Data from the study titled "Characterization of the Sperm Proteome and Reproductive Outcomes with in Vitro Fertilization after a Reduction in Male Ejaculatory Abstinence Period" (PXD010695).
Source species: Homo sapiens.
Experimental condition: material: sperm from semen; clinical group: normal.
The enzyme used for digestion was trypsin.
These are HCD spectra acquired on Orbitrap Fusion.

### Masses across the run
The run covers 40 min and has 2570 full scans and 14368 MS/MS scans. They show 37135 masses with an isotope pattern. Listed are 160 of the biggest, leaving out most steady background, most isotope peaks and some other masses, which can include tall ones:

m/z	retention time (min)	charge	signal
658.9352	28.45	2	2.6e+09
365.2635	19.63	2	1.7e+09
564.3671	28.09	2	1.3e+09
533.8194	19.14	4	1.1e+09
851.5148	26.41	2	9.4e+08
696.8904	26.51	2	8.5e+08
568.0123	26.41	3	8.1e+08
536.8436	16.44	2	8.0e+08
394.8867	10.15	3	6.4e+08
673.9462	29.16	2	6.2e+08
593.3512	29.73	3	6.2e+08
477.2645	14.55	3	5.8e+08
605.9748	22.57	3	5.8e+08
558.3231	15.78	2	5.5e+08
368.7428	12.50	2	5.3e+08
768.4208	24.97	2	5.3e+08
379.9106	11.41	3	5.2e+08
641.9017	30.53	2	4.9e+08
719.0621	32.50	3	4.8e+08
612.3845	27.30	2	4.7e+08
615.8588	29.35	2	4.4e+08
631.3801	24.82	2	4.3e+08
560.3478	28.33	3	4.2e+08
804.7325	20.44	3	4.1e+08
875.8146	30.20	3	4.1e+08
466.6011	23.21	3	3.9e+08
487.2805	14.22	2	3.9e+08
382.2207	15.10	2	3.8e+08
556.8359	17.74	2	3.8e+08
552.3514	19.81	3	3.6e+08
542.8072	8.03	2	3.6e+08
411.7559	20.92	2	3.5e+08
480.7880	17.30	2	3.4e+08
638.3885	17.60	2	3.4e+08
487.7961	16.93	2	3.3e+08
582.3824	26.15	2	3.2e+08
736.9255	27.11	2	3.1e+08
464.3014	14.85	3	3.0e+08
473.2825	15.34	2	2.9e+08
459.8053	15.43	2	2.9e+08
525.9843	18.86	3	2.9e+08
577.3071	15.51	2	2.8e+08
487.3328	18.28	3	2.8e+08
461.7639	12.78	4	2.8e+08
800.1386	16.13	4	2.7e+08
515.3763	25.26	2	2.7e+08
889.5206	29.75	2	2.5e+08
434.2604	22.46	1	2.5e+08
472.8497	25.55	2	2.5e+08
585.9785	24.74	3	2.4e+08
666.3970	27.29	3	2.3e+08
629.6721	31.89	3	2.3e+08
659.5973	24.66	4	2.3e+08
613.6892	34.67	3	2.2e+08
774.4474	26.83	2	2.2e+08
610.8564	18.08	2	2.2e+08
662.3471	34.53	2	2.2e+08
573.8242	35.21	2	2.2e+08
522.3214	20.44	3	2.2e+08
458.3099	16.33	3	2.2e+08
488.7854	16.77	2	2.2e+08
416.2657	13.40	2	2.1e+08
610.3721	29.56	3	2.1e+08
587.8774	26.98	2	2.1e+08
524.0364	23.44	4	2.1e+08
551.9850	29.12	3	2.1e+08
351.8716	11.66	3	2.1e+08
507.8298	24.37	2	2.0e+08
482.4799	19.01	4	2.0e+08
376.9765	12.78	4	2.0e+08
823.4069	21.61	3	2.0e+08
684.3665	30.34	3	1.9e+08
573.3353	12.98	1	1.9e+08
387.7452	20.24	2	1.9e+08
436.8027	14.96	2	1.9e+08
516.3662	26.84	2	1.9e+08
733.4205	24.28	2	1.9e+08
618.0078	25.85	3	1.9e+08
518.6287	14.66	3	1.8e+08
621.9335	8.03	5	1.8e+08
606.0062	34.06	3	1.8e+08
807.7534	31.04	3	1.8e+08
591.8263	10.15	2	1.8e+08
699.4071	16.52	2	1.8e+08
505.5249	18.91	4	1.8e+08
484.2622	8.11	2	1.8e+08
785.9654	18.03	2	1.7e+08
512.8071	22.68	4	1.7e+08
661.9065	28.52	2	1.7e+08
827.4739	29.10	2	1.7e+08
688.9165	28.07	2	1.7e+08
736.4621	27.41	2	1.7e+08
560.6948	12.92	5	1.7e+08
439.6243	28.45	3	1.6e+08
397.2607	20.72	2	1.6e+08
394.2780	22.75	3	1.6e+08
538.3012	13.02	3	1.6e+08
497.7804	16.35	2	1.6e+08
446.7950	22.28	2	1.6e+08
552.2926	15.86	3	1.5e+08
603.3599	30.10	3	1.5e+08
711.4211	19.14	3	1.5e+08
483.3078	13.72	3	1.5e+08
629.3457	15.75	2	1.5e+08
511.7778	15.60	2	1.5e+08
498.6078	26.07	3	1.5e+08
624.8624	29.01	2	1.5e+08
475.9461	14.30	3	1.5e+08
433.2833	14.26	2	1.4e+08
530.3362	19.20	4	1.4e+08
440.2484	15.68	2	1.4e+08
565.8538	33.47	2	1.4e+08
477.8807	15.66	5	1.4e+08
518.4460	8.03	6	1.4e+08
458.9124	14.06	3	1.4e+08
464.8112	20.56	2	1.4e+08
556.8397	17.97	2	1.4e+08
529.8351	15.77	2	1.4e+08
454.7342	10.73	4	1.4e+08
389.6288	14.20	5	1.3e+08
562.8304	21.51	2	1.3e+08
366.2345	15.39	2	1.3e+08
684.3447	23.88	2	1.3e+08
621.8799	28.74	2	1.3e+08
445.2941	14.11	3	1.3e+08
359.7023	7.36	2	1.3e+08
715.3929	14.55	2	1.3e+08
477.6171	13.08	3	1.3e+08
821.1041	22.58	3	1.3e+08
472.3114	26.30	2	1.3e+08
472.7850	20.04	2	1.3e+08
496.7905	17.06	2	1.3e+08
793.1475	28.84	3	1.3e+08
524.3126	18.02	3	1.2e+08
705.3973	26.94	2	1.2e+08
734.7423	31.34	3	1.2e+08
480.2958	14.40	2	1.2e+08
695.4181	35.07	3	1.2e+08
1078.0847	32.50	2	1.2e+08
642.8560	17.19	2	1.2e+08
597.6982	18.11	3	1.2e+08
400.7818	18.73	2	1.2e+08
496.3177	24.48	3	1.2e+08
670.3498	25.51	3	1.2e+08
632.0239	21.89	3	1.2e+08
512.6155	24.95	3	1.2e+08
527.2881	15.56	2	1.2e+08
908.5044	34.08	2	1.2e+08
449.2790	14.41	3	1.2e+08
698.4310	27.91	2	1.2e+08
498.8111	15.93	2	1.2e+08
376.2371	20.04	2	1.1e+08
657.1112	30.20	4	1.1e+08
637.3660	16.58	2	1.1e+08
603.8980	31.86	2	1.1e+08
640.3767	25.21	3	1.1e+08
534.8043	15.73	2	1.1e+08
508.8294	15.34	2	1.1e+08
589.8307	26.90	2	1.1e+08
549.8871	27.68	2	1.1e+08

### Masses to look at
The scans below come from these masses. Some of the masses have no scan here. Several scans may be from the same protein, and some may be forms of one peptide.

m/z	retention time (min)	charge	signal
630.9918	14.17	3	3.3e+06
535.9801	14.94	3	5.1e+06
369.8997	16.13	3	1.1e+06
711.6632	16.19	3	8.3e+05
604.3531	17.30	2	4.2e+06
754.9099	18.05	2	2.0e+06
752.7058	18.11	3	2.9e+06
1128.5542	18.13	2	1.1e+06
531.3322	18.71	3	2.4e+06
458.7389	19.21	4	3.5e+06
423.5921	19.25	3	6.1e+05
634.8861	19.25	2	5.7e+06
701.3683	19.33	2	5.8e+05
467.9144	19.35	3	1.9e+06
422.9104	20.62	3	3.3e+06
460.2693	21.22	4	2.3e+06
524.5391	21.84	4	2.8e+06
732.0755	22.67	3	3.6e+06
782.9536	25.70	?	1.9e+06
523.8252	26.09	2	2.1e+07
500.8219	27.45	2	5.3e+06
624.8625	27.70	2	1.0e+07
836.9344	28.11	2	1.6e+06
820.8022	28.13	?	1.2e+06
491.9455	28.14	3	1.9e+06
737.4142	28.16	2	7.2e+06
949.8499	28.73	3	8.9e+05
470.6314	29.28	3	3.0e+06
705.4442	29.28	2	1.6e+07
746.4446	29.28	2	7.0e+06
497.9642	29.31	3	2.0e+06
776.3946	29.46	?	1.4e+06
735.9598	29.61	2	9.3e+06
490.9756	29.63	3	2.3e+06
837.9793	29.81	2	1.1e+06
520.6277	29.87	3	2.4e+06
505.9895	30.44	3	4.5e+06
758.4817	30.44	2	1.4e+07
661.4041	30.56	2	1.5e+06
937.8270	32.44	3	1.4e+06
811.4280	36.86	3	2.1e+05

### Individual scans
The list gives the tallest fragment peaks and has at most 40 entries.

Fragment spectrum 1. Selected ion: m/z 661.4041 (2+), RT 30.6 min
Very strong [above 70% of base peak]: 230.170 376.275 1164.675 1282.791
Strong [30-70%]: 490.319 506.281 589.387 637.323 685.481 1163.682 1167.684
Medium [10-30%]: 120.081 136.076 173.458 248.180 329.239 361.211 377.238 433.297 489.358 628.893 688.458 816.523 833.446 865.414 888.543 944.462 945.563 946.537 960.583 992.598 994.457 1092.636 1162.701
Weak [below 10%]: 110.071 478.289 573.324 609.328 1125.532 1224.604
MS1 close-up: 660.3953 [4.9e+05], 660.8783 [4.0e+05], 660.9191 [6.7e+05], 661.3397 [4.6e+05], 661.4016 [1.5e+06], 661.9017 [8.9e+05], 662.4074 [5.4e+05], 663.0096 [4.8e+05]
Labelled peaks:
376.275 y1
489.358 y2
685.481 y4
816.523 y5
945.563 y6
377.238 b1
506.281 b2
637.323 b3
833.446 b5
478.289 a2
609.328 a3
120.081 imm(F)
230.170 cleaved tag
First choice: [+229.1629]-FEMPVLK[+229.1629]
P(correct): 99%
Next best: none found

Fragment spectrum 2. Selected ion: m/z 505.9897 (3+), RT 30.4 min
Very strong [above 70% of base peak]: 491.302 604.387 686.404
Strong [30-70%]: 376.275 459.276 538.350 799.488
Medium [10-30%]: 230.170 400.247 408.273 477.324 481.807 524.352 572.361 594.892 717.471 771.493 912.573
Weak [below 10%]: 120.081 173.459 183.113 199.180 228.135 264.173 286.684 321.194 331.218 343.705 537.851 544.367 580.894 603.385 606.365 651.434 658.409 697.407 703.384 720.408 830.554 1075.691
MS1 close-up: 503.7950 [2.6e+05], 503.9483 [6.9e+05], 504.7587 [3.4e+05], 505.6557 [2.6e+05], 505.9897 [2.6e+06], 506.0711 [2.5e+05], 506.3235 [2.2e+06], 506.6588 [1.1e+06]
Labelled peaks:
376.275 y1
491.302 y2
604.387 y3
717.471 y4
830.554 y5
331.218 b1
459.276 b2
572.361 b3
686.404 b4
799.488 b5
912.573 b6
544.367 a3
658.409 a4
771.493 a5
228.135 internal LN
230.170 cleaved tag
First choice: [+229.1629]-TQLNLLLDK[+229.1629]
P(correct): 99%
Next best: none found

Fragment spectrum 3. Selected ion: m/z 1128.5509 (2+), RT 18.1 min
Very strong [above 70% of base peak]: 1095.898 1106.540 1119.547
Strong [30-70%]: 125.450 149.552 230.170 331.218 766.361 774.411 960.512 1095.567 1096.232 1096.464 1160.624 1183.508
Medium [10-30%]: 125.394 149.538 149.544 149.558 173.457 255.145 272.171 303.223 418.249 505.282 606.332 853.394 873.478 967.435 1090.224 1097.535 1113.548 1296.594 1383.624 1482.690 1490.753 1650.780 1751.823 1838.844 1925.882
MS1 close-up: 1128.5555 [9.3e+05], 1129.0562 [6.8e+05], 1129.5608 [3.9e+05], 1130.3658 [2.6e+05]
Labelled peaks:
272.171 y2
774.411 y8
873.478 y9
960.512 y10
1160.624 y12
1490.753 y15
1650.780 y16
1751.823 y17
1838.844 y18
1925.882 y19
331.218 b1
418.249 b2
505.282 b3
606.332 b4
766.361 b5
853.394 b6
967.435 b7
1183.508 b9
1296.594 b10
1383.624 b11
1482.690 b12
255.145 y2-17
303.223 a1
1119.547 parent-18(2+)
230.170 cleaved tag
First choice: [+229.1629]-TSSTC[+57.0215]SNESLSVGGTSVTPR
P(correct): 99%
Next best: none found

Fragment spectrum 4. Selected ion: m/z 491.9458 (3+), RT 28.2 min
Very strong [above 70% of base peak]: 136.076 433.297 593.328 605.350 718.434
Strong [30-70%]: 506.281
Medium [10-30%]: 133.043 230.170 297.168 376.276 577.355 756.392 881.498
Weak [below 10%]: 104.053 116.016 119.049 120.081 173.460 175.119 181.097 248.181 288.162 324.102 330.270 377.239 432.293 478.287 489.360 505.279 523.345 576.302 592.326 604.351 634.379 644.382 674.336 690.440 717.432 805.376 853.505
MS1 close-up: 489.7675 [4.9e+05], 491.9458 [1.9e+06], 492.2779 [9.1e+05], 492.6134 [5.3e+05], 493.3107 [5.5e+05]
Labelled peaks:
376.276 y1
433.297 y2
593.328 y3
297.168 y3(2+)
756.392 y4
377.239 b1
506.281 b2
605.350 b3
718.434 b4
881.498 b5
576.302 y3-17
478.287 a2
577.355 a3
690.440 a4
853.505 a5
324.102 internal YC[+57.0215]
120.081 imm(F)
133.043 imm(C(cam))
136.076 imm(Y)
230.170 cleaved tag
First choice: [+229.1629]-FEVLYC[+57.0215]GK[+229.1629]
P(correct): 99%
Next best: none found

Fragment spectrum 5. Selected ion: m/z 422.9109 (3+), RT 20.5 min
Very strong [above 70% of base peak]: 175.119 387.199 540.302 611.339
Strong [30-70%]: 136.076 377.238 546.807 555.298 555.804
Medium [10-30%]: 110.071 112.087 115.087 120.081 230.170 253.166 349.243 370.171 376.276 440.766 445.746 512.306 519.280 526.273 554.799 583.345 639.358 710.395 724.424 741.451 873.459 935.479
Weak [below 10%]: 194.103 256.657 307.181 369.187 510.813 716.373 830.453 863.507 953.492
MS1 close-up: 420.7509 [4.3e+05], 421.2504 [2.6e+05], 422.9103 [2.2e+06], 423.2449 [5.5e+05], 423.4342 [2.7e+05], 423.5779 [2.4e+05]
Labelled peaks:
175.119 y1
387.199 y3
194.103 y3(2+)
445.746 y7(2+)
377.238 b1
540.302 b2
611.339 b3
724.424 b4
440.766 b5(2+)
546.807 b7(2+)
369.187 y3-18
370.171 y3-17
526.273 y4-17
639.358 y5-17
710.395 y6-17
873.459 y7-17
349.243 a1
512.306 a2
583.345 a3
112.087 imm(R-17)
120.081 imm(F)
136.076 imm(Y)
230.170 cleaved tag
First choice: [+229.1629]-FYALRPDR
P(correct): 99%
Next best: none found

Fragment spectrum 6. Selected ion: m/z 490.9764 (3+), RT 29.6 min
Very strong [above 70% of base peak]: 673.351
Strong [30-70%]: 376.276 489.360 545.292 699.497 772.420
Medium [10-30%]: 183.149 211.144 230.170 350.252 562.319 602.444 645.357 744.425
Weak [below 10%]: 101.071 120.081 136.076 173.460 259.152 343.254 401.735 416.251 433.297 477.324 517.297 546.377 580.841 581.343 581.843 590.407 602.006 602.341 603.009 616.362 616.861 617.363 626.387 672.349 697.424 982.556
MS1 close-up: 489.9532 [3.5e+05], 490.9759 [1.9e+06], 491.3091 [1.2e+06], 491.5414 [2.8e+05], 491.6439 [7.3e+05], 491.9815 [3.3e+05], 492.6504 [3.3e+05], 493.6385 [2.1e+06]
Labelled peaks:
376.276 y1
489.360 y2
602.444 y3
699.497 y4
350.252 y4(2+)
416.251 b1
545.292 b2
673.351 b3
772.420 b4
982.556 b6
517.297 a2
645.357 a3
744.425 a4
183.149 internal PL-28
211.144 internal PL
101.071 imm(Q)
230.170 cleaved tag
First choice: [+229.1629]-WEQVPLIK[+229.1629]
P(correct): 99%
Next best: none found

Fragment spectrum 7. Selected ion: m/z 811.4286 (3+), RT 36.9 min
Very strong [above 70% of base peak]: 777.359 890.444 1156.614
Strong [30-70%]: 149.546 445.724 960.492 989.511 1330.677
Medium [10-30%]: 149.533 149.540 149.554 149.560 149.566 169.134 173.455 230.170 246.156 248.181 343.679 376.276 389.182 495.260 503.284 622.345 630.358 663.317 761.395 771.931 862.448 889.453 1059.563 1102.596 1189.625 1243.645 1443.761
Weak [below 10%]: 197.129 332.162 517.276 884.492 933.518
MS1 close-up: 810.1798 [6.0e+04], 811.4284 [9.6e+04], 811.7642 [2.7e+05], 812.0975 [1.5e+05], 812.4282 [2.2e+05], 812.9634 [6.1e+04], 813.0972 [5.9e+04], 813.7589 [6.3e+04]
Labelled peaks:
246.156 y2
517.276 y5
630.358 y6
761.395 y7
889.453 y8
960.492 y9
1059.563 y10
1156.614 y11
1243.645 y12
1330.677 y13
1443.761 y14
503.284 b2
663.317 b3
777.359 b4
890.444 b5
989.511 b6
1102.596 b7
1189.625 b8
862.448 a5
169.134 internal PV-28
197.129 internal PV
230.170 cleaved tag
First choice: [+229.1629]-C[+57.0215]LC[+57.0215]NLVLSSPVAQMLAAEAR
P(correct): 99%
Next best: none found

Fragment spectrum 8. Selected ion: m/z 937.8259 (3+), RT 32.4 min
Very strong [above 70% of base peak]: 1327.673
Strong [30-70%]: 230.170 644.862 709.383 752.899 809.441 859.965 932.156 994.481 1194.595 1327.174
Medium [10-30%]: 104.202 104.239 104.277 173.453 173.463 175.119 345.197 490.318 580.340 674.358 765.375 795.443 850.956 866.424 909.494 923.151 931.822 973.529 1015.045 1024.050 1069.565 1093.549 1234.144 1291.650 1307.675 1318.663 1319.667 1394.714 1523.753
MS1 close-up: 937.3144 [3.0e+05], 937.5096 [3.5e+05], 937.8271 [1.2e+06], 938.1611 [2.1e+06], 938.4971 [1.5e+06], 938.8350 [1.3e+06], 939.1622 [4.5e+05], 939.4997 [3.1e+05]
Labelled peaks:
175.119 y1
765.375 y6
866.424 y7
994.481 y8
1093.549 y9
1194.595 y10
1307.675 y11
1394.714 y12
1523.753 y13
1069.565 y16(2+)
1234.144 y19(2+)
345.197 b1
674.358 b4
580.340 b6(2+)
644.862 b7(2+)
709.383 b8(2+)
752.899 b9(2+)
809.441 b10(2+)
859.965 b11(2+)
909.494 b12(2+)
973.529 b13(2+)
1024.050 b14(2+)
850.956 b11-18(2+)
1015.045 b14-18(2+)
931.822 parent-18(3+)
932.156 parent-17(3+)
230.170 cleaved tag
First choice: [+229.1629]-DSLEK[+229.1629]QEESITVQTMMNTLR
P(correct): 99%
Next best: none found

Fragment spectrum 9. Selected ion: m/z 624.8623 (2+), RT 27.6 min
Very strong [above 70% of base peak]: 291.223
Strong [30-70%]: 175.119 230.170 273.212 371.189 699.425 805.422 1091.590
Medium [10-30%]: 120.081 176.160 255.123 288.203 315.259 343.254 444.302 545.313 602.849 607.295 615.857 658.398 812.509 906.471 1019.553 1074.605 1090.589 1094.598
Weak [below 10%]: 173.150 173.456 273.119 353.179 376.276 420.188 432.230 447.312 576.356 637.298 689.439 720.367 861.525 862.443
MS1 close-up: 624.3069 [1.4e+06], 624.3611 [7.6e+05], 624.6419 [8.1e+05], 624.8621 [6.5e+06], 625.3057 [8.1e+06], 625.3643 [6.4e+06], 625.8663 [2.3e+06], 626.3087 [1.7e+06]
Labelled peaks:
175.119 y1
805.422 y7
906.471 y8
343.254 b1
444.302 b2
699.425 b5
812.509 b6
1074.605 b8
273.119 y2-17
420.188 y3-17
315.259 a1
615.857 parent-18(2+)
120.081 imm(F)
230.170 cleaved tag
First choice: [+229.1629]-LTPSAIFDR
P(correct): 99%
Next best: none found

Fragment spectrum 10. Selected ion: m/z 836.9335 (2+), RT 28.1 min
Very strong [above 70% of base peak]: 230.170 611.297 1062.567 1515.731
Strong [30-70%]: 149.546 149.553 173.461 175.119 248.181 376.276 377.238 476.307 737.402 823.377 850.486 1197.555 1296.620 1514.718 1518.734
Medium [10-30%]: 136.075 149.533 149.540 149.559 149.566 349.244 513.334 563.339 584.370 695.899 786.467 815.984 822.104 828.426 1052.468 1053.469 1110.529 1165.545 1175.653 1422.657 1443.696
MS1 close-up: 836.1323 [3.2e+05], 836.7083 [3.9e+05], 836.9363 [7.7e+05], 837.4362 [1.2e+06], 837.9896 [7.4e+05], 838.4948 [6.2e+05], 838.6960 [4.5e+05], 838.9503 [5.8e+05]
Labelled peaks:
175.119 y1
611.297 y4
823.377 y6
1110.529 y9
1197.555 y10
1296.620 y11
377.238 b1
476.307 b2
563.339 b3
737.402 b5
850.486 b6
1062.567 b8
1175.653 b9
349.244 a1
828.426 parent-17(2+)
136.075 imm(Y)
230.170 cleaved tag
First choice: [+229.1629]-FVSSSLPDIC[+57.0215]YR
P(correct): 99%
Next best: none found

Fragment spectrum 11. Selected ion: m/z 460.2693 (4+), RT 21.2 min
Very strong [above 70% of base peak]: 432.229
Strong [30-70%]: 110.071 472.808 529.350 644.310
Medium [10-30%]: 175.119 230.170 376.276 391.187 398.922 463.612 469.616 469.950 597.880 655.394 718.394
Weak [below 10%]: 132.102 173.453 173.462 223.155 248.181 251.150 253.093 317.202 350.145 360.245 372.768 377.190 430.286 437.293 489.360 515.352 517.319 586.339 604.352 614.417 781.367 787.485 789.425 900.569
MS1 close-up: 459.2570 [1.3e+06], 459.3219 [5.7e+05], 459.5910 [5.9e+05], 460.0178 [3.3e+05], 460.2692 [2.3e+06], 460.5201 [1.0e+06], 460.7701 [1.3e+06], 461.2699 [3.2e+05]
Labelled peaks:
175.119 y1
372.768 y4(2+)
437.293 y5(2+)
472.808 y6(2+)
529.350 y7(2+)
597.880 y8(2+)
398.922 y8(3+)
655.394 y9(2+)
469.616 y10(3+)
317.202 b1
432.229 b2
644.310 b4
781.367 b5
391.187 b5(2+)
515.352 y2-17
614.417 y3-17
223.155 internal HL-28
251.150 internal HL
253.093 internal DH
350.145 internal PDH
110.071 imm(H)
230.170 cleaved tag
469.950 y10(3+)+i
First choice: [+229.1629]-SDPDHLAELVK[+229.1629]R
P(correct): 99%
Next best: none found

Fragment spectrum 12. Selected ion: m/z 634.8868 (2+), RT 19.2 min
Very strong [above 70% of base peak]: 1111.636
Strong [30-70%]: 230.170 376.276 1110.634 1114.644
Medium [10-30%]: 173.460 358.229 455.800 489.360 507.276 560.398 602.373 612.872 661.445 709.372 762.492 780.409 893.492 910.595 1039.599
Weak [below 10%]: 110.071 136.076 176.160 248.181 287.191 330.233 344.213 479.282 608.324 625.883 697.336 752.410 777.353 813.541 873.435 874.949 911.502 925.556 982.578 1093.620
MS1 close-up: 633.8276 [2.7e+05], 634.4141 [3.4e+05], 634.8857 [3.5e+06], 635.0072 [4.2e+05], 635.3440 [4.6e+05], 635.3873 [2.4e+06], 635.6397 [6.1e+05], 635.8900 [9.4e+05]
Labelled peaks:
376.276 y1
489.360 y2
560.398 y3
661.445 y4
762.492 y5
925.556 y6
982.578 y7
287.191 b1
344.213 b2
507.276 b3
608.324 b4
709.372 b5
780.409 b6
893.492 b7
479.282 a3
752.410 a6
625.883 parent-18(2+)
136.076 imm(Y)
230.170 cleaved tag
First choice: [+229.1629]-GGYTTALK[+229.1629]
P(correct): 99%
Next best: none found

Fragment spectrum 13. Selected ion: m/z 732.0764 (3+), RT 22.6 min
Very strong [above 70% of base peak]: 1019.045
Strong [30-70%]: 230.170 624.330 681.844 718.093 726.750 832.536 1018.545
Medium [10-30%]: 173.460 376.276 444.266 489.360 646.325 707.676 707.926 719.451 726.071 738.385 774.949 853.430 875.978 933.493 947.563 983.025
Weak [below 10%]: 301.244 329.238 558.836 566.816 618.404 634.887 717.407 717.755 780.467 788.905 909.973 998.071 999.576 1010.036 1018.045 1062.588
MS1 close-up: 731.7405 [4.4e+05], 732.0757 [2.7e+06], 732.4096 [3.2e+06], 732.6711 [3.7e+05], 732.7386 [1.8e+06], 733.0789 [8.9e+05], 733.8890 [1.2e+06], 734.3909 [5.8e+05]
Labelled peaks:
376.276 y1
489.360 y2
618.404 y3
719.451 y4
832.536 y5
947.563 y6
1062.588 y7
774.949 y9(2+)
875.978 y11(2+)
933.493 y12(2+)
329.238 b1
444.266 b2
646.325 b4
566.816 b6(2+)
624.330 b7(2+)
681.844 b8(2+)
738.385 b9(2+)
788.905 b10(2+)
853.430 b11(2+)
909.973 b12(2+)
301.244 a1
726.071 parent-18(3+)
230.170 cleaved tag
First choice: [+229.1629]-VDSDK[+229.1629]EDDITELK[+229.1629]
P(correct): 99%
Next best: none found

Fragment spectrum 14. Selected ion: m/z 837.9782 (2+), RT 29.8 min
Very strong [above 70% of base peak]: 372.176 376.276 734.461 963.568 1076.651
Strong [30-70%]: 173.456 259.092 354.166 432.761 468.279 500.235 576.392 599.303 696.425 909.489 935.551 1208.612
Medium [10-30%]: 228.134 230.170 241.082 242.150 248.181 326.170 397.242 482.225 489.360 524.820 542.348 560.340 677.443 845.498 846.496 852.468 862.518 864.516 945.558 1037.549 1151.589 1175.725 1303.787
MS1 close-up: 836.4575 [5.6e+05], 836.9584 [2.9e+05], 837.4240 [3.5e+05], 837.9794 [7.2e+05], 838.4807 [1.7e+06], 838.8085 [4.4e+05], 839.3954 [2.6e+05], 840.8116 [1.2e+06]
Labelled peaks: no ion series assigned
First choice: none found

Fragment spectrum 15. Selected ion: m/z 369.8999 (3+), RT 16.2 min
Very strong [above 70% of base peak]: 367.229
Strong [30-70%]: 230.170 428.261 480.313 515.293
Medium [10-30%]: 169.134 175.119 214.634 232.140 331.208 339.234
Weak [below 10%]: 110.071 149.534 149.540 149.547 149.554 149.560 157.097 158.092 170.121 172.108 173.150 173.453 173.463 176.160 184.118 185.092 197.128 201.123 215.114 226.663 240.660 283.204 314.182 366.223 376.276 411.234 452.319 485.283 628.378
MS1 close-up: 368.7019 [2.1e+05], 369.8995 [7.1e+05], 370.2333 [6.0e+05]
Labelled peaks:
175.119 y1
232.140 y2
331.208 y3
428.261 y4
214.634 y4(2+)
515.293 y5
628.378 y6
367.229 b1
184.118 b1(2+)
480.313 b2
240.660 b2(2+)
158.092 y1-17
215.114 y2-17
314.182 y3-17
411.234 y4-17
339.234 a1
452.319 a2
157.097 internal VG
169.134 internal PV-28
185.092 internal SP
197.128 internal PV
201.123 internal LS
110.071 imm(H)
230.170 cleaved tag
First choice: [+229.1629]-HLLSPVGR
P(correct): 99%
Next best: none found

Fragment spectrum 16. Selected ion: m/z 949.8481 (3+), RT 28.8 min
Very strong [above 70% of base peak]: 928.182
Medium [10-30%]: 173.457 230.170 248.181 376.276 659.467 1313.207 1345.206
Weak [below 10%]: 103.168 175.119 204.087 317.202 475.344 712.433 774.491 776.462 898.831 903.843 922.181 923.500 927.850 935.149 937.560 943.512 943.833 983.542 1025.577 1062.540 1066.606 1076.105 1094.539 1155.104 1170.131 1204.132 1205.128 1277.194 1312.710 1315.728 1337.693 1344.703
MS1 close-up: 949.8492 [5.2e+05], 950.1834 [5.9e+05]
Labelled peaks:
376.276 y1
475.344 y2
659.467 y4
774.491 y5
937.560 y6
1066.606 y7
712.433 y8(2+)
776.462 y9(2+)
1025.577 y13(2+)
1076.105 y14(2+)
317.202 b1
1094.539 b14(2+)
928.182 parent-64(3+)
943.512 parent-18(3+)
943.833 parent-17(3+)
230.170 cleaved tag
First choice: [+229.1629]-STMM[+15.9949]TQEQIQK[+229.1629]EYDALVK[+229.1629] via the M+1 peak
P(correct): 50%
Next best: [+229.1629]-STM[+15.9949]MTQEQIQK[+229.1629]EYDALVK[+229.1629] via the M+1 peak (prob. 50%)

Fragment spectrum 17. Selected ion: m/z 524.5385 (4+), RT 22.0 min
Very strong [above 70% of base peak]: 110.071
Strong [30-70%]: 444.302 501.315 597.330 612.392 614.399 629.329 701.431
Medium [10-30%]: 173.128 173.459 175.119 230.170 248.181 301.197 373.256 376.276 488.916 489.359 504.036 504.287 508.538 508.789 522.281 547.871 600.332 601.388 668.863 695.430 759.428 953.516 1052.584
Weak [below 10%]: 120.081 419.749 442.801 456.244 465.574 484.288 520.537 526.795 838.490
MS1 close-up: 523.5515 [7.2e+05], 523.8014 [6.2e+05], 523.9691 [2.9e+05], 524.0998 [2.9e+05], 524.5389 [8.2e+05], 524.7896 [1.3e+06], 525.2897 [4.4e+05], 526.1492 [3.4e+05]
Labelled peaks:
175.119 y1
373.256 y3
501.315 y4
614.399 y5
701.431 y6
838.490 y7
419.749 y7(2+)
953.516 y8
1052.584 y9
526.795 y9(2+)
600.332 y10(2+)
668.863 y11(2+)
444.302 b2
612.392 b4
759.428 b5
522.281 b7(2+)
629.329 b9(2+)
465.574 b10(3+)
484.288 y4-17
695.430 b5-64
508.538 parent-64(4+)
110.071 imm(H)
120.081 imm(F)
230.170 cleaved tag
508.789 parent-64(4+)+i
First choice: [+229.1629]-TLPAM[+15.9949]HFVDHSLQVVR
P(correct): 99%
Next best: none found

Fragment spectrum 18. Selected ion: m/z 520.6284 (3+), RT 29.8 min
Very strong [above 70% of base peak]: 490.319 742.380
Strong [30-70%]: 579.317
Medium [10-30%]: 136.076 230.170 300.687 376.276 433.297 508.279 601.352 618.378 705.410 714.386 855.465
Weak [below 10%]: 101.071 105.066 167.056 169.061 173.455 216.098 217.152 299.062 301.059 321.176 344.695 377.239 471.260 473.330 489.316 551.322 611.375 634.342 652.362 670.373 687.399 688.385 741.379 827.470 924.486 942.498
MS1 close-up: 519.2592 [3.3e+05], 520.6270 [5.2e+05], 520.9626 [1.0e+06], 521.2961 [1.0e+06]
Labelled peaks:
376.276 y1
433.297 y2
217.152 y2(2+)
490.319 y3
618.378 y4
705.410 y5
377.239 b1
508.279 b2
579.317 b3
742.380 b4
855.465 b5
942.498 b6
601.352 y4-17
687.399 y5-18
688.385 y5-17
344.695 y5-17(2+)
924.486 b6-18
551.322 a3
714.386 a4
827.470 a5
216.098 internal SQ
101.071 imm(Q)
136.076 imm(Y)
230.170 cleaved tag
First choice: [+229.1629]-FMAYLSQGGK[+229.1629]
P(correct): 99%
Next best: none found

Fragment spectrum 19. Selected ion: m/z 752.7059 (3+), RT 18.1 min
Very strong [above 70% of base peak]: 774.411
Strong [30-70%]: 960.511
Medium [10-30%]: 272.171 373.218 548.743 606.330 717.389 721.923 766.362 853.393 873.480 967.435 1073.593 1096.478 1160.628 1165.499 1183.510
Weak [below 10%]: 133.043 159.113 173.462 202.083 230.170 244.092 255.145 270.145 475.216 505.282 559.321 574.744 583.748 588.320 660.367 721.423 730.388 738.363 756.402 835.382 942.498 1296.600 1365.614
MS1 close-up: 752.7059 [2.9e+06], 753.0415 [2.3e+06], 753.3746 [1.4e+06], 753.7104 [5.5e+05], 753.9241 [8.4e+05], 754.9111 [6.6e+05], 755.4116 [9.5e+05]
Same neutral mass as scan 3, at another charge and at about the same time. Shared peaks include that scan's b7, b9, b10, y2, y8, y9, y10 and y12.
Labelled peaks:
272.171 y2
373.218 y3
559.321 y5
660.367 y6
717.389 y7
774.411 y8
873.480 y9
960.511 y10
1073.593 y11
1160.628 y12
505.282 b3
606.330 b4
766.362 b5
853.393 b6
967.435 b7
1096.478 b8
1183.510 b9
1296.600 b10
255.145 y2-17
756.402 y8-18
942.498 y10-18
588.320 b4-18
835.382 b6-18
1165.499 b9-18
1365.614 b11-18
738.363 a5
202.083 internal SN
244.092 internal NE
133.043 imm(C(cam))
230.170 cleaved tag
First choice: [+229.1629]-TSSTC[+57.0215]SNESLSVGGTSVTPR
P(correct): 99%
Next best: none found

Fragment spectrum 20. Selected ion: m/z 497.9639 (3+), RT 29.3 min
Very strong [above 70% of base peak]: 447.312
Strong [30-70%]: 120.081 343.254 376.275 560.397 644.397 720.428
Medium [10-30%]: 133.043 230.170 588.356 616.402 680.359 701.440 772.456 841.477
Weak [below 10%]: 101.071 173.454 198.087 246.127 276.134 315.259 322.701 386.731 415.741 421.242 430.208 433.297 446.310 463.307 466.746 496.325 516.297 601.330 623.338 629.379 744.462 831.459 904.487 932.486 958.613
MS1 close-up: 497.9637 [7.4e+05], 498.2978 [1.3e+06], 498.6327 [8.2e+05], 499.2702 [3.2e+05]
Labelled peaks:
376.275 y1
447.312 y2
560.397 y3
720.428 y4
343.254 b1
644.397 b4
772.456 b5
932.486 b6
831.459 y5-17
315.259 a1
616.402 a4
744.462 a5
904.487 a6
276.134 internal FQ
430.208 internal PGFQ
101.071 imm(Q)
120.081 imm(F)
133.043 imm(C(cam))
230.170 cleaved tag
First choice: [+229.1629]-IPGFQC[+57.0215]LAK[+229.1629]
P(correct): 99%
Next best: none found

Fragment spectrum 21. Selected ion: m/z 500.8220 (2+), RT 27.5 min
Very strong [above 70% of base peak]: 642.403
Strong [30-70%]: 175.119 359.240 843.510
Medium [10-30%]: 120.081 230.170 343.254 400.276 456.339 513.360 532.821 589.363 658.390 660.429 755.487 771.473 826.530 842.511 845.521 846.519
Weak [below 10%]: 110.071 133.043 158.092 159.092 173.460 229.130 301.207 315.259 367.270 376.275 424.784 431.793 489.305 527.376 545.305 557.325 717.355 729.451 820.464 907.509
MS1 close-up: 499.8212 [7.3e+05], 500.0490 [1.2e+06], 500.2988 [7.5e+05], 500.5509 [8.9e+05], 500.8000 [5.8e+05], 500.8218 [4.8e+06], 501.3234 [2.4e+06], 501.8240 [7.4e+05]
Labelled peaks:
175.119 y1
359.240 y3
545.305 y5
658.390 y6
343.254 b1
456.339 b2
527.376 b3
642.403 b4
755.487 b5
826.530 b6
158.092 y1-17
229.130 y2-17
315.259 a1
230.170 cleaved tag
First choice: [+229.1629]-LLADLAR
P(correct): 99%
Next best: none found

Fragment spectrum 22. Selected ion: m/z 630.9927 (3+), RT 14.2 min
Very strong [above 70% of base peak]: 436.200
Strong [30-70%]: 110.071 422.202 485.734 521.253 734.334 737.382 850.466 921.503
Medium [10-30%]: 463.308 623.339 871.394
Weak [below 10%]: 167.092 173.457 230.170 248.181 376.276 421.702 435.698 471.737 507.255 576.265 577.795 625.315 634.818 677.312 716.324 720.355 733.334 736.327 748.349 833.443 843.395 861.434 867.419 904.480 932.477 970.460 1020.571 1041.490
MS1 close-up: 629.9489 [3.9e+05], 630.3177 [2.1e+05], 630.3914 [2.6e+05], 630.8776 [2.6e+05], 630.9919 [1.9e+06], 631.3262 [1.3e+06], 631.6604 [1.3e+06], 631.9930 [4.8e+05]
Labelled peaks:
376.276 y1
463.308 y2
623.339 y3
737.382 y4
850.466 y5
921.503 y6
1020.571 y7
576.265 b3
677.312 b4
734.334 b5
871.394 b6
436.200 b6(2+)
970.460 b7
485.734 b7(2+)
1041.490 b8
521.253 b8(2+)
577.795 b9(2+)
634.818 b10(2+)
720.355 y4-17
833.443 y5-17
904.480 y6-17
716.324 b5-18
843.395 a6
625.315 parent-17(3+)
110.071 imm(H)
230.170 cleaved tag
First choice: [+229.1629]-C[+57.0215]GETGHVAINC[+57.0215]SK[+229.1629]
P(correct): 99%
Next best: none found

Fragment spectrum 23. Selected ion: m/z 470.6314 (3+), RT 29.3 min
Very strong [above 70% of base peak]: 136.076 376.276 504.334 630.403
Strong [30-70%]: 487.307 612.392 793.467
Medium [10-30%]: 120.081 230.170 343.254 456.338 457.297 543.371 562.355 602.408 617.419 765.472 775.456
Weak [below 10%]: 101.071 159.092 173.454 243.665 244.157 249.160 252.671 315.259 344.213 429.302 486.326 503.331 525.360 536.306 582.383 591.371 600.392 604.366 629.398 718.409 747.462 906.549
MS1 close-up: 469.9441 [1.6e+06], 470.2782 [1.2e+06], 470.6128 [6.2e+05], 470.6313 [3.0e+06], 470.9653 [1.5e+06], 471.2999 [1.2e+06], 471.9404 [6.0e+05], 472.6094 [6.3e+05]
Labelled peaks:
376.276 y1
504.334 y2
252.671 y2(2+)
617.419 y3
343.254 b1
456.338 b2
543.371 b3
630.403 b4
793.467 b5
906.549 b6
486.326 y2-18
487.307 y2-17
244.157 y2-17(2+)
600.392 y3-17
525.360 b3-18
612.392 b4-18
775.456 b5-18
315.259 a1
602.408 a4
765.472 a5
101.071 imm(Q)
136.076 imm(Y)
230.170 cleaved tag
First choice: [+229.1629]-LLSSYLQK[+229.1629]
P(correct): 99%
Next best: none found

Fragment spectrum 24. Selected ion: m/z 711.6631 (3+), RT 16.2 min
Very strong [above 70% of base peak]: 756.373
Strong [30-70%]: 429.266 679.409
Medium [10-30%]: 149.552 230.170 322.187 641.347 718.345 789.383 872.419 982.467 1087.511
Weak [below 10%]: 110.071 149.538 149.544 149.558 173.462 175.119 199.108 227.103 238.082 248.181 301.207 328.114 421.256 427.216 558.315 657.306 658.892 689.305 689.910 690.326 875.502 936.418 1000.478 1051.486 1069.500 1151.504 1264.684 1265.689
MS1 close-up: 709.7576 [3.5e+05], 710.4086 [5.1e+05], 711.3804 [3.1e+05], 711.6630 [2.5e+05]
Labelled peaks:
175.119 y1
322.187 y2
421.256 y3
558.315 y4
718.345 y5
789.383 y6
936.418 y7
1151.504 y9
689.305 y11(2+)
301.207 b1
429.266 b2
641.347 b4
756.373 b5
982.467 b7
1069.500 b8
872.419 y7-64
1000.478 y8-64
1087.511 y9-64
657.306 y11-64(2+)
1051.486 b8-18
690.326 parent-64(3+)
199.108 internal PE-28
227.103 internal PE
328.114 internal PDD
110.071 imm(H)
230.170 cleaved tag
First choice: [+229.1629]-AQPDDPESQM[+15.9949]AC[+57.0215]HVFR
P(correct): 99%
Next best: none found

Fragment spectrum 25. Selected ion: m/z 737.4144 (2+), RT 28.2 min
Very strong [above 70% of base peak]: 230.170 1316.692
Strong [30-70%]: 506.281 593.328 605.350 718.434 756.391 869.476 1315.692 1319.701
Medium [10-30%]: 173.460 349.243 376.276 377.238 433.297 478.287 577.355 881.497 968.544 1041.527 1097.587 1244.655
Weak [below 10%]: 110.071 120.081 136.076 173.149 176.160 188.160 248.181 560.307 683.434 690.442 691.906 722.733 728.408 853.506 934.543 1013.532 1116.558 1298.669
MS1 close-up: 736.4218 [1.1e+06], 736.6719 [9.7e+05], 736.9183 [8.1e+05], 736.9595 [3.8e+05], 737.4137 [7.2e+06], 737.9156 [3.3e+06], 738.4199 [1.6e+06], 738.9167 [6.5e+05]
The same neutral mass as scan 4, at another charge and at about the same time. Recurring here: that scan's b2, b3, b4, b5, y1, y2, y3 and y4.
Labelled peaks:
376.276 y1
433.297 y2
593.328 y3
756.391 y4
869.476 y5
968.544 y6
1097.587 y7
377.238 b1
506.281 b2
605.350 b3
718.434 b4
881.497 b5
1041.527 b6
349.243 a1
478.287 a2
577.355 a3
690.442 a4
853.506 a5
1013.532 a6
728.408 parent-18(2+)
120.081 imm(F)
136.076 imm(Y)
230.170 cleaved tag
First choice: [+229.1629]-FEVLYC[+57.0215]GK[+229.1629]
P(correct): 99%
Next best: none found

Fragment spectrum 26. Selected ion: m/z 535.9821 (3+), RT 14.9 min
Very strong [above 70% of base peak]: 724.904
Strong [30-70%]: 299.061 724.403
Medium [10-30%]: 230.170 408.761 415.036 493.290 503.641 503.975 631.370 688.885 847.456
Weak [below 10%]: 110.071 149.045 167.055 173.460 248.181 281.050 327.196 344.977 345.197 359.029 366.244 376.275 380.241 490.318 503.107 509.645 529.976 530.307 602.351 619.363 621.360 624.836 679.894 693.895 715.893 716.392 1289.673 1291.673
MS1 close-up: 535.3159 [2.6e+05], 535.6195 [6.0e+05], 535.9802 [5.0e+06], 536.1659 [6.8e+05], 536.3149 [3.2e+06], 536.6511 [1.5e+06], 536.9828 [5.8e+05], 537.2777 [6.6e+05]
Labelled peaks:
376.275 y1
490.318 y2
621.360 y3
847.456 y5
631.370 y7(2+)
345.197 b1
380.241 b3(2+)
493.290 b5(2+)
529.976 parent-18(3+)
530.307 parent-17(3+)
230.170 cleaved tag
First choice: [+229.1629]-DGK[+229.1629]PEMNK[+229.1629]
P(correct): 99%
Next best: none found

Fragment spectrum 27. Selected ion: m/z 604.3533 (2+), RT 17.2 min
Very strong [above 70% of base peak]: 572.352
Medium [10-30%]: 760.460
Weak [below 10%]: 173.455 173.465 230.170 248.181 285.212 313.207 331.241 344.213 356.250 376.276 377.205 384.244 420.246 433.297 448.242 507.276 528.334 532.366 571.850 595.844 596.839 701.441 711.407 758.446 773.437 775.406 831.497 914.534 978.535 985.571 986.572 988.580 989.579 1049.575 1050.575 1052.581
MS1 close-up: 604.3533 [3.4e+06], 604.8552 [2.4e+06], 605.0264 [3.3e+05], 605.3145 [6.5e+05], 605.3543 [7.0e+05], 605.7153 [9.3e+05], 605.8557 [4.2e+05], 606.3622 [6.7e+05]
Labelled peaks:
376.276 y1
433.297 y2
532.366 y3
760.460 y5
831.497 y6
377.205 b1
448.242 b2
775.406 b5
384.244 b2-64
711.407 b5-64
420.246 a2
572.352 parent-64(2+)
230.170 cleaved tag
First choice: [+229.1629]-M[+15.9949]APMVGK[+229.1629]
P(correct): 99%
Next best: none found

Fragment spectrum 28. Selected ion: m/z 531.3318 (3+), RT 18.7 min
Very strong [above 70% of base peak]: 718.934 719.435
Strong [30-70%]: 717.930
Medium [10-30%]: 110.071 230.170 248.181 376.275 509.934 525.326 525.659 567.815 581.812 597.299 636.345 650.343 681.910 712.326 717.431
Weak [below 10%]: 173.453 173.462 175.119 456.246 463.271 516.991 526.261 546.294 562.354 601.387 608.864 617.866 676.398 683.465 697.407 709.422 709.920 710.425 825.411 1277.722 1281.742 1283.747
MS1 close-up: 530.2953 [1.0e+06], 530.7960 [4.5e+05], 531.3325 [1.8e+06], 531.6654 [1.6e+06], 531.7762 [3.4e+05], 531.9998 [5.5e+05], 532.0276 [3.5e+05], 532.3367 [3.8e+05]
Labelled peaks:
376.275 y1
562.354 y2
676.398 y3
608.864 b6(2+)
525.326 parent-18(3+)
525.659 parent-17(3+)
230.170 cleaved tag
First choice: [+229.1629]-TVK[+229.1629]ENWK[+229.1629]
P(correct): 90%
Next best: none found

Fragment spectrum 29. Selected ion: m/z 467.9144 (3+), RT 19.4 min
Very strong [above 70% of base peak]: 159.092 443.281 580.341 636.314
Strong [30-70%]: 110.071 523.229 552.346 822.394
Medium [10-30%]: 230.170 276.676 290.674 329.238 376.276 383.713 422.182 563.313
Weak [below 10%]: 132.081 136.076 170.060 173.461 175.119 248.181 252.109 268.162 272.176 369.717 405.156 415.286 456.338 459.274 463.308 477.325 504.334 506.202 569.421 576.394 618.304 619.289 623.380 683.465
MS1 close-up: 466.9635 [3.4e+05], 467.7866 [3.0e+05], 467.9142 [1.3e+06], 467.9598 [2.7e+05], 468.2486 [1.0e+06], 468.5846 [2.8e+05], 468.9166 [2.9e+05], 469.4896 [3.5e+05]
Labelled peaks:
175.119 y1
422.182 y3
523.229 y4
636.314 y5
822.394 y6
329.238 b1
443.281 b2
580.341 b3
290.674 b3(2+)
383.713 b4(2+)
405.156 y3-17
506.202 y4-17
618.304 y5-18
619.289 y5-17
563.313 b3-17
415.286 a2
552.346 a3
252.109 internal NH
110.071 imm(H)
159.092 imm(W)
230.170 cleaved tag
First choice: [+229.1629]-VNHWLTC[+57.0215]SR
P(correct): 99%
Next best: none found

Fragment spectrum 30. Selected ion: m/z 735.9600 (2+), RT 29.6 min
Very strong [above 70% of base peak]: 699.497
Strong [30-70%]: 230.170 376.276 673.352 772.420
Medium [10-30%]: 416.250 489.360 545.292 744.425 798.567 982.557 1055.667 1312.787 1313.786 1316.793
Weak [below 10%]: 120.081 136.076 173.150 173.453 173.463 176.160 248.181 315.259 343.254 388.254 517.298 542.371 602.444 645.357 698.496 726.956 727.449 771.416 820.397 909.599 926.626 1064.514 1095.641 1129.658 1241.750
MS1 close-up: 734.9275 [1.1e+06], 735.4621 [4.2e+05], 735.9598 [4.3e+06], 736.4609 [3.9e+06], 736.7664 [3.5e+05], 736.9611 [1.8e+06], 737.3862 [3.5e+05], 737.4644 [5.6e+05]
The same neutral mass as scan 6, at another charge and at about the same time. Recurring here: scan 6's b2, b3, b4, b6, y1, y2, y3 and y4.
Labelled peaks:
376.276 y1
489.360 y2
602.444 y3
699.497 y4
798.567 y5
926.626 y6
1055.667 y7
416.250 b1
545.292 b2
673.352 b3
772.420 b4
982.557 b6
1095.641 b7
909.599 y6-17
388.254 a1
517.298 a2
645.357 a3
744.425 a4
726.956 parent-18(2+)
727.449 parent-17(2+)
230.170 cleaved tag
First choice: [+229.1629]-WEQVPLIK[+229.1629]
P(correct): 99%
Next best: none found

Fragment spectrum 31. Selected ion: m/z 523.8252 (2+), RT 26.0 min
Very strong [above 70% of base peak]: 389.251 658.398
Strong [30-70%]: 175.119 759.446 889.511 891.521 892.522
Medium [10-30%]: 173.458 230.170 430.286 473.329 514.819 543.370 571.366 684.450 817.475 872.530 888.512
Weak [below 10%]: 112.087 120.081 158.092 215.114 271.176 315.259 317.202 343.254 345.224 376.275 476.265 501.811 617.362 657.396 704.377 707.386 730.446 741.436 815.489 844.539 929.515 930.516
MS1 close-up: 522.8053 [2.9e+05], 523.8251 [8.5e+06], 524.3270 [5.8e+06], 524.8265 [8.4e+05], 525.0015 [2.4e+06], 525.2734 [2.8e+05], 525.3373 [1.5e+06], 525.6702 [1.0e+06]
Labelled peaks:
175.119 y1
389.251 y3
617.362 y5
730.446 y6
317.202 b1
430.286 b2
543.370 b3
658.398 b4
759.446 b5
872.530 b6
158.092 y1-17
271.176 y2-17
741.436 b5-18
844.539 a6
514.819 parent-18(2+)
112.087 imm(R-17)
230.170 cleaved tag
First choice: [+229.1629]-SLLDTLR
P(correct): 99%
Next best: none found

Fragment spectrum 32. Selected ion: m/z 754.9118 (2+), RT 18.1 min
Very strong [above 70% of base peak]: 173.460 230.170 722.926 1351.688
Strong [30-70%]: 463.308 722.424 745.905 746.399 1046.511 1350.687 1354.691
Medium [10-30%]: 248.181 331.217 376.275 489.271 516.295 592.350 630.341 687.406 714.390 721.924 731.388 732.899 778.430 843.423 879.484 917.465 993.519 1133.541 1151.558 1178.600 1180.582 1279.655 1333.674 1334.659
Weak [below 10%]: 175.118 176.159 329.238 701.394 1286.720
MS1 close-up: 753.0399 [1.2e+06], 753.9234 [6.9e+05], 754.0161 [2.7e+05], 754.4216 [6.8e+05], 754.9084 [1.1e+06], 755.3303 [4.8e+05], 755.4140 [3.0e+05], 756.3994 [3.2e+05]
Labelled peaks:
376.275 y1
463.308 y2
592.350 y3
778.430 y4
879.484 y5
993.519 y6
1178.600 y8
331.217 b1
516.295 b3
630.341 b4
731.388 b5
917.465 b6
1046.511 b7
1133.541 b8
745.905 parent-18(2+)
746.399 parent-17(2+)
230.170 cleaved tag
First choice: [+229.1629]-TGQNTWESK[+229.1629]
P(correct): 99%
Next best: none found

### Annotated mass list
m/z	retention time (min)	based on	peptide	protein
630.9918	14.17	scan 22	[+229.1629]-C[+57.0215]GETGHVAINC[+57.0215]SK[+229.1629]	CNBP
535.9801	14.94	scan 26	[+229.1629]-DGK[+229.1629]PEMNK[+229.1629]	MYO6
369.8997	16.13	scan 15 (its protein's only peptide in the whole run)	[+229.1629]-HLLSPVGR	SMPD4 (rests on one peptide)
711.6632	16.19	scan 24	[+229.1629]-AQPDDPESQM[+15.9949]AC[+57.0215]HVFR	TBC1D4
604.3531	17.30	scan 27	[+229.1629]-M[+15.9949]APMVGK[+229.1629]	PPP4R1
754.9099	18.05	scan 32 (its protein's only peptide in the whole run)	[+229.1629]-TGQNTWESK[+229.1629]	PCMTD1 (rests on one peptide)
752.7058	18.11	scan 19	[+229.1629]-TSSTC[+57.0215]SNESLSVGGTSVTPR	TBC1D4
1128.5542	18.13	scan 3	[+229.1629]-TSSTC[+57.0215]SNESLSVGGTSVTPR	TBC1D4
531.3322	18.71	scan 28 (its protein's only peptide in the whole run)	[+229.1629]-TVK[+229.1629]ENWK[+229.1629]	TFAM (rests on one peptide)
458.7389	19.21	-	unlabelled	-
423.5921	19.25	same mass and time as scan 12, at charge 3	[+229.1629]-GGYTTALK[+229.1629]	SKIC3
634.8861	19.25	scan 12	[+229.1629]-GGYTTALK[+229.1629]	SKIC3
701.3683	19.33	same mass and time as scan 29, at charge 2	[+229.1629]-VNHWLTC[+57.0215]SR	MYO6
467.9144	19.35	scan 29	[+229.1629]-VNHWLTC[+57.0215]SR	MYO6
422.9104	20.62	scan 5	[+229.1629]-FYALRPDR	NMRAL1
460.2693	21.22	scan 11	[+229.1629]-SDPDHLAELVK[+229.1629]R	MYO6
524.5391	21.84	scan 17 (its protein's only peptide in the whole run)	[+229.1629]-TLPAM[+15.9949]HFVDHSLQVVR	ZPBP2 (rests on one peptide)
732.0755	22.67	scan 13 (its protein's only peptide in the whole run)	[+229.1629]-VDSDK[+229.1629]EDDITELK[+229.1629]	RAP1GDS1 (rests on one peptide)
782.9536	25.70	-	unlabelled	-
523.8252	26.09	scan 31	[+229.1629]-SLLDTLR	PPP4R1
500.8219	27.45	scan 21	[+229.1629]-LLADLAR	NMRAL1
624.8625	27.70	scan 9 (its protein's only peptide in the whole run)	[+229.1629]-LTPSAIFDR	PDE11A (rests on one peptide)
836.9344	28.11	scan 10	[+229.1629]-FVSSSLPDIC[+57.0215]YR	CNBP
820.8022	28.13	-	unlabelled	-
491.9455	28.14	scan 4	[+229.1629]-FEVLYC[+57.0215]GK[+229.1629]	TBC1D4
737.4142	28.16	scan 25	[+229.1629]-FEVLYC[+57.0215]GK[+229.1629]	TBC1D4
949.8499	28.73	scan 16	[+229.1629]-STMM[+15.9949]TQEQIQK[+229.1629]EYDALVK[+229.1629] via the M+1 peak (site uncertain)	MYO6
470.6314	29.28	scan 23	[+229.1629]-LLSSYLQK[+229.1629]	DTYMK
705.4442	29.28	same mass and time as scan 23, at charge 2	[+229.1629]-LLSSYLQK[+229.1629]	DTYMK
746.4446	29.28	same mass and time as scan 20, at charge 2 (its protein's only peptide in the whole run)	[+229.1629]-IPGFQC[+57.0215]LAK[+229.1629]	RBBP9 (rests on one peptide)
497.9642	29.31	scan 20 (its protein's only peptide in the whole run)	[+229.1629]-IPGFQC[+57.0215]LAK[+229.1629]	RBBP9 (rests on one peptide)
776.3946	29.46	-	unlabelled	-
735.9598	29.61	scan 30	[+229.1629]-WEQVPLIK[+229.1629]	DTYMK
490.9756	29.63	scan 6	[+229.1629]-WEQVPLIK[+229.1629]	DTYMK
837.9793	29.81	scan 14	unlabelled	-
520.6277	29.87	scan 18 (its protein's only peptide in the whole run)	[+229.1629]-FMAYLSQGGK[+229.1629]	HLCS (rests on one peptide)
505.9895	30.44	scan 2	[+229.1629]-TQLNLLLDK[+229.1629]	MYO6
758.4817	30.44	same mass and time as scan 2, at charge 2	[+229.1629]-TQLNLLLDK[+229.1629]	MYO6
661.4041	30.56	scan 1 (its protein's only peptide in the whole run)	[+229.1629]-FEMPVLK[+229.1629]	RASSF2 (rests on one peptide)
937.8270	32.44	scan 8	[+229.1629]-DSLEK[+229.1629]QEESITVQTMMNTLR	SCRN1
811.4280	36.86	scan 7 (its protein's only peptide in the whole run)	[+229.1629]-C[+57.0215]LC[+57.0215]NLVLSSPVAQMLAAEAR	RIC8A (rests on one peptide)

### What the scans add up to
- Scans 2, 11, 16, 26 and 29: 5 peptides of Unconventional myosin-VI (MYO6, Q9UM54). These scans cover residues 649-657, 772-792, 862-869 and 887-904 of its 1294 residues.
- Scans 3, 4, 19, 24 and 25: 3 peptides of TBC1 domain family member 4 (TBC1D4, O60343). These scans cover residues 145-160, 202-209 and 749-768 of its 1298 residues.
- Scans 5 and 21: 2 peptides of NmrA-like family domain-containing protein 1 (NMRAL1, Q9HBL8). These scans cover residues 96-102 and 263-270 of its 299 residues.
- Scans 6, 23 and 30: 2 peptides of Thymidylate kinase (DTYMK, P23919). These scans cover residues 52-59 and 77-84 of its 212 residues.
- Scans 10 and 22: 2 peptides of CCHC-type zinc finger nucleic acid binding protein (CNBP, P62633). These scans cover residues 45-56 and 140-152 of its 177 residues.
- Scans 27 and 31: 2 peptides of Serine/threonine-protein phosphatase 4 regulatory subunit 1 (PPP4R1, Q8TF05). These scans cover residues 69-75 and 200-206 of its 950 residues.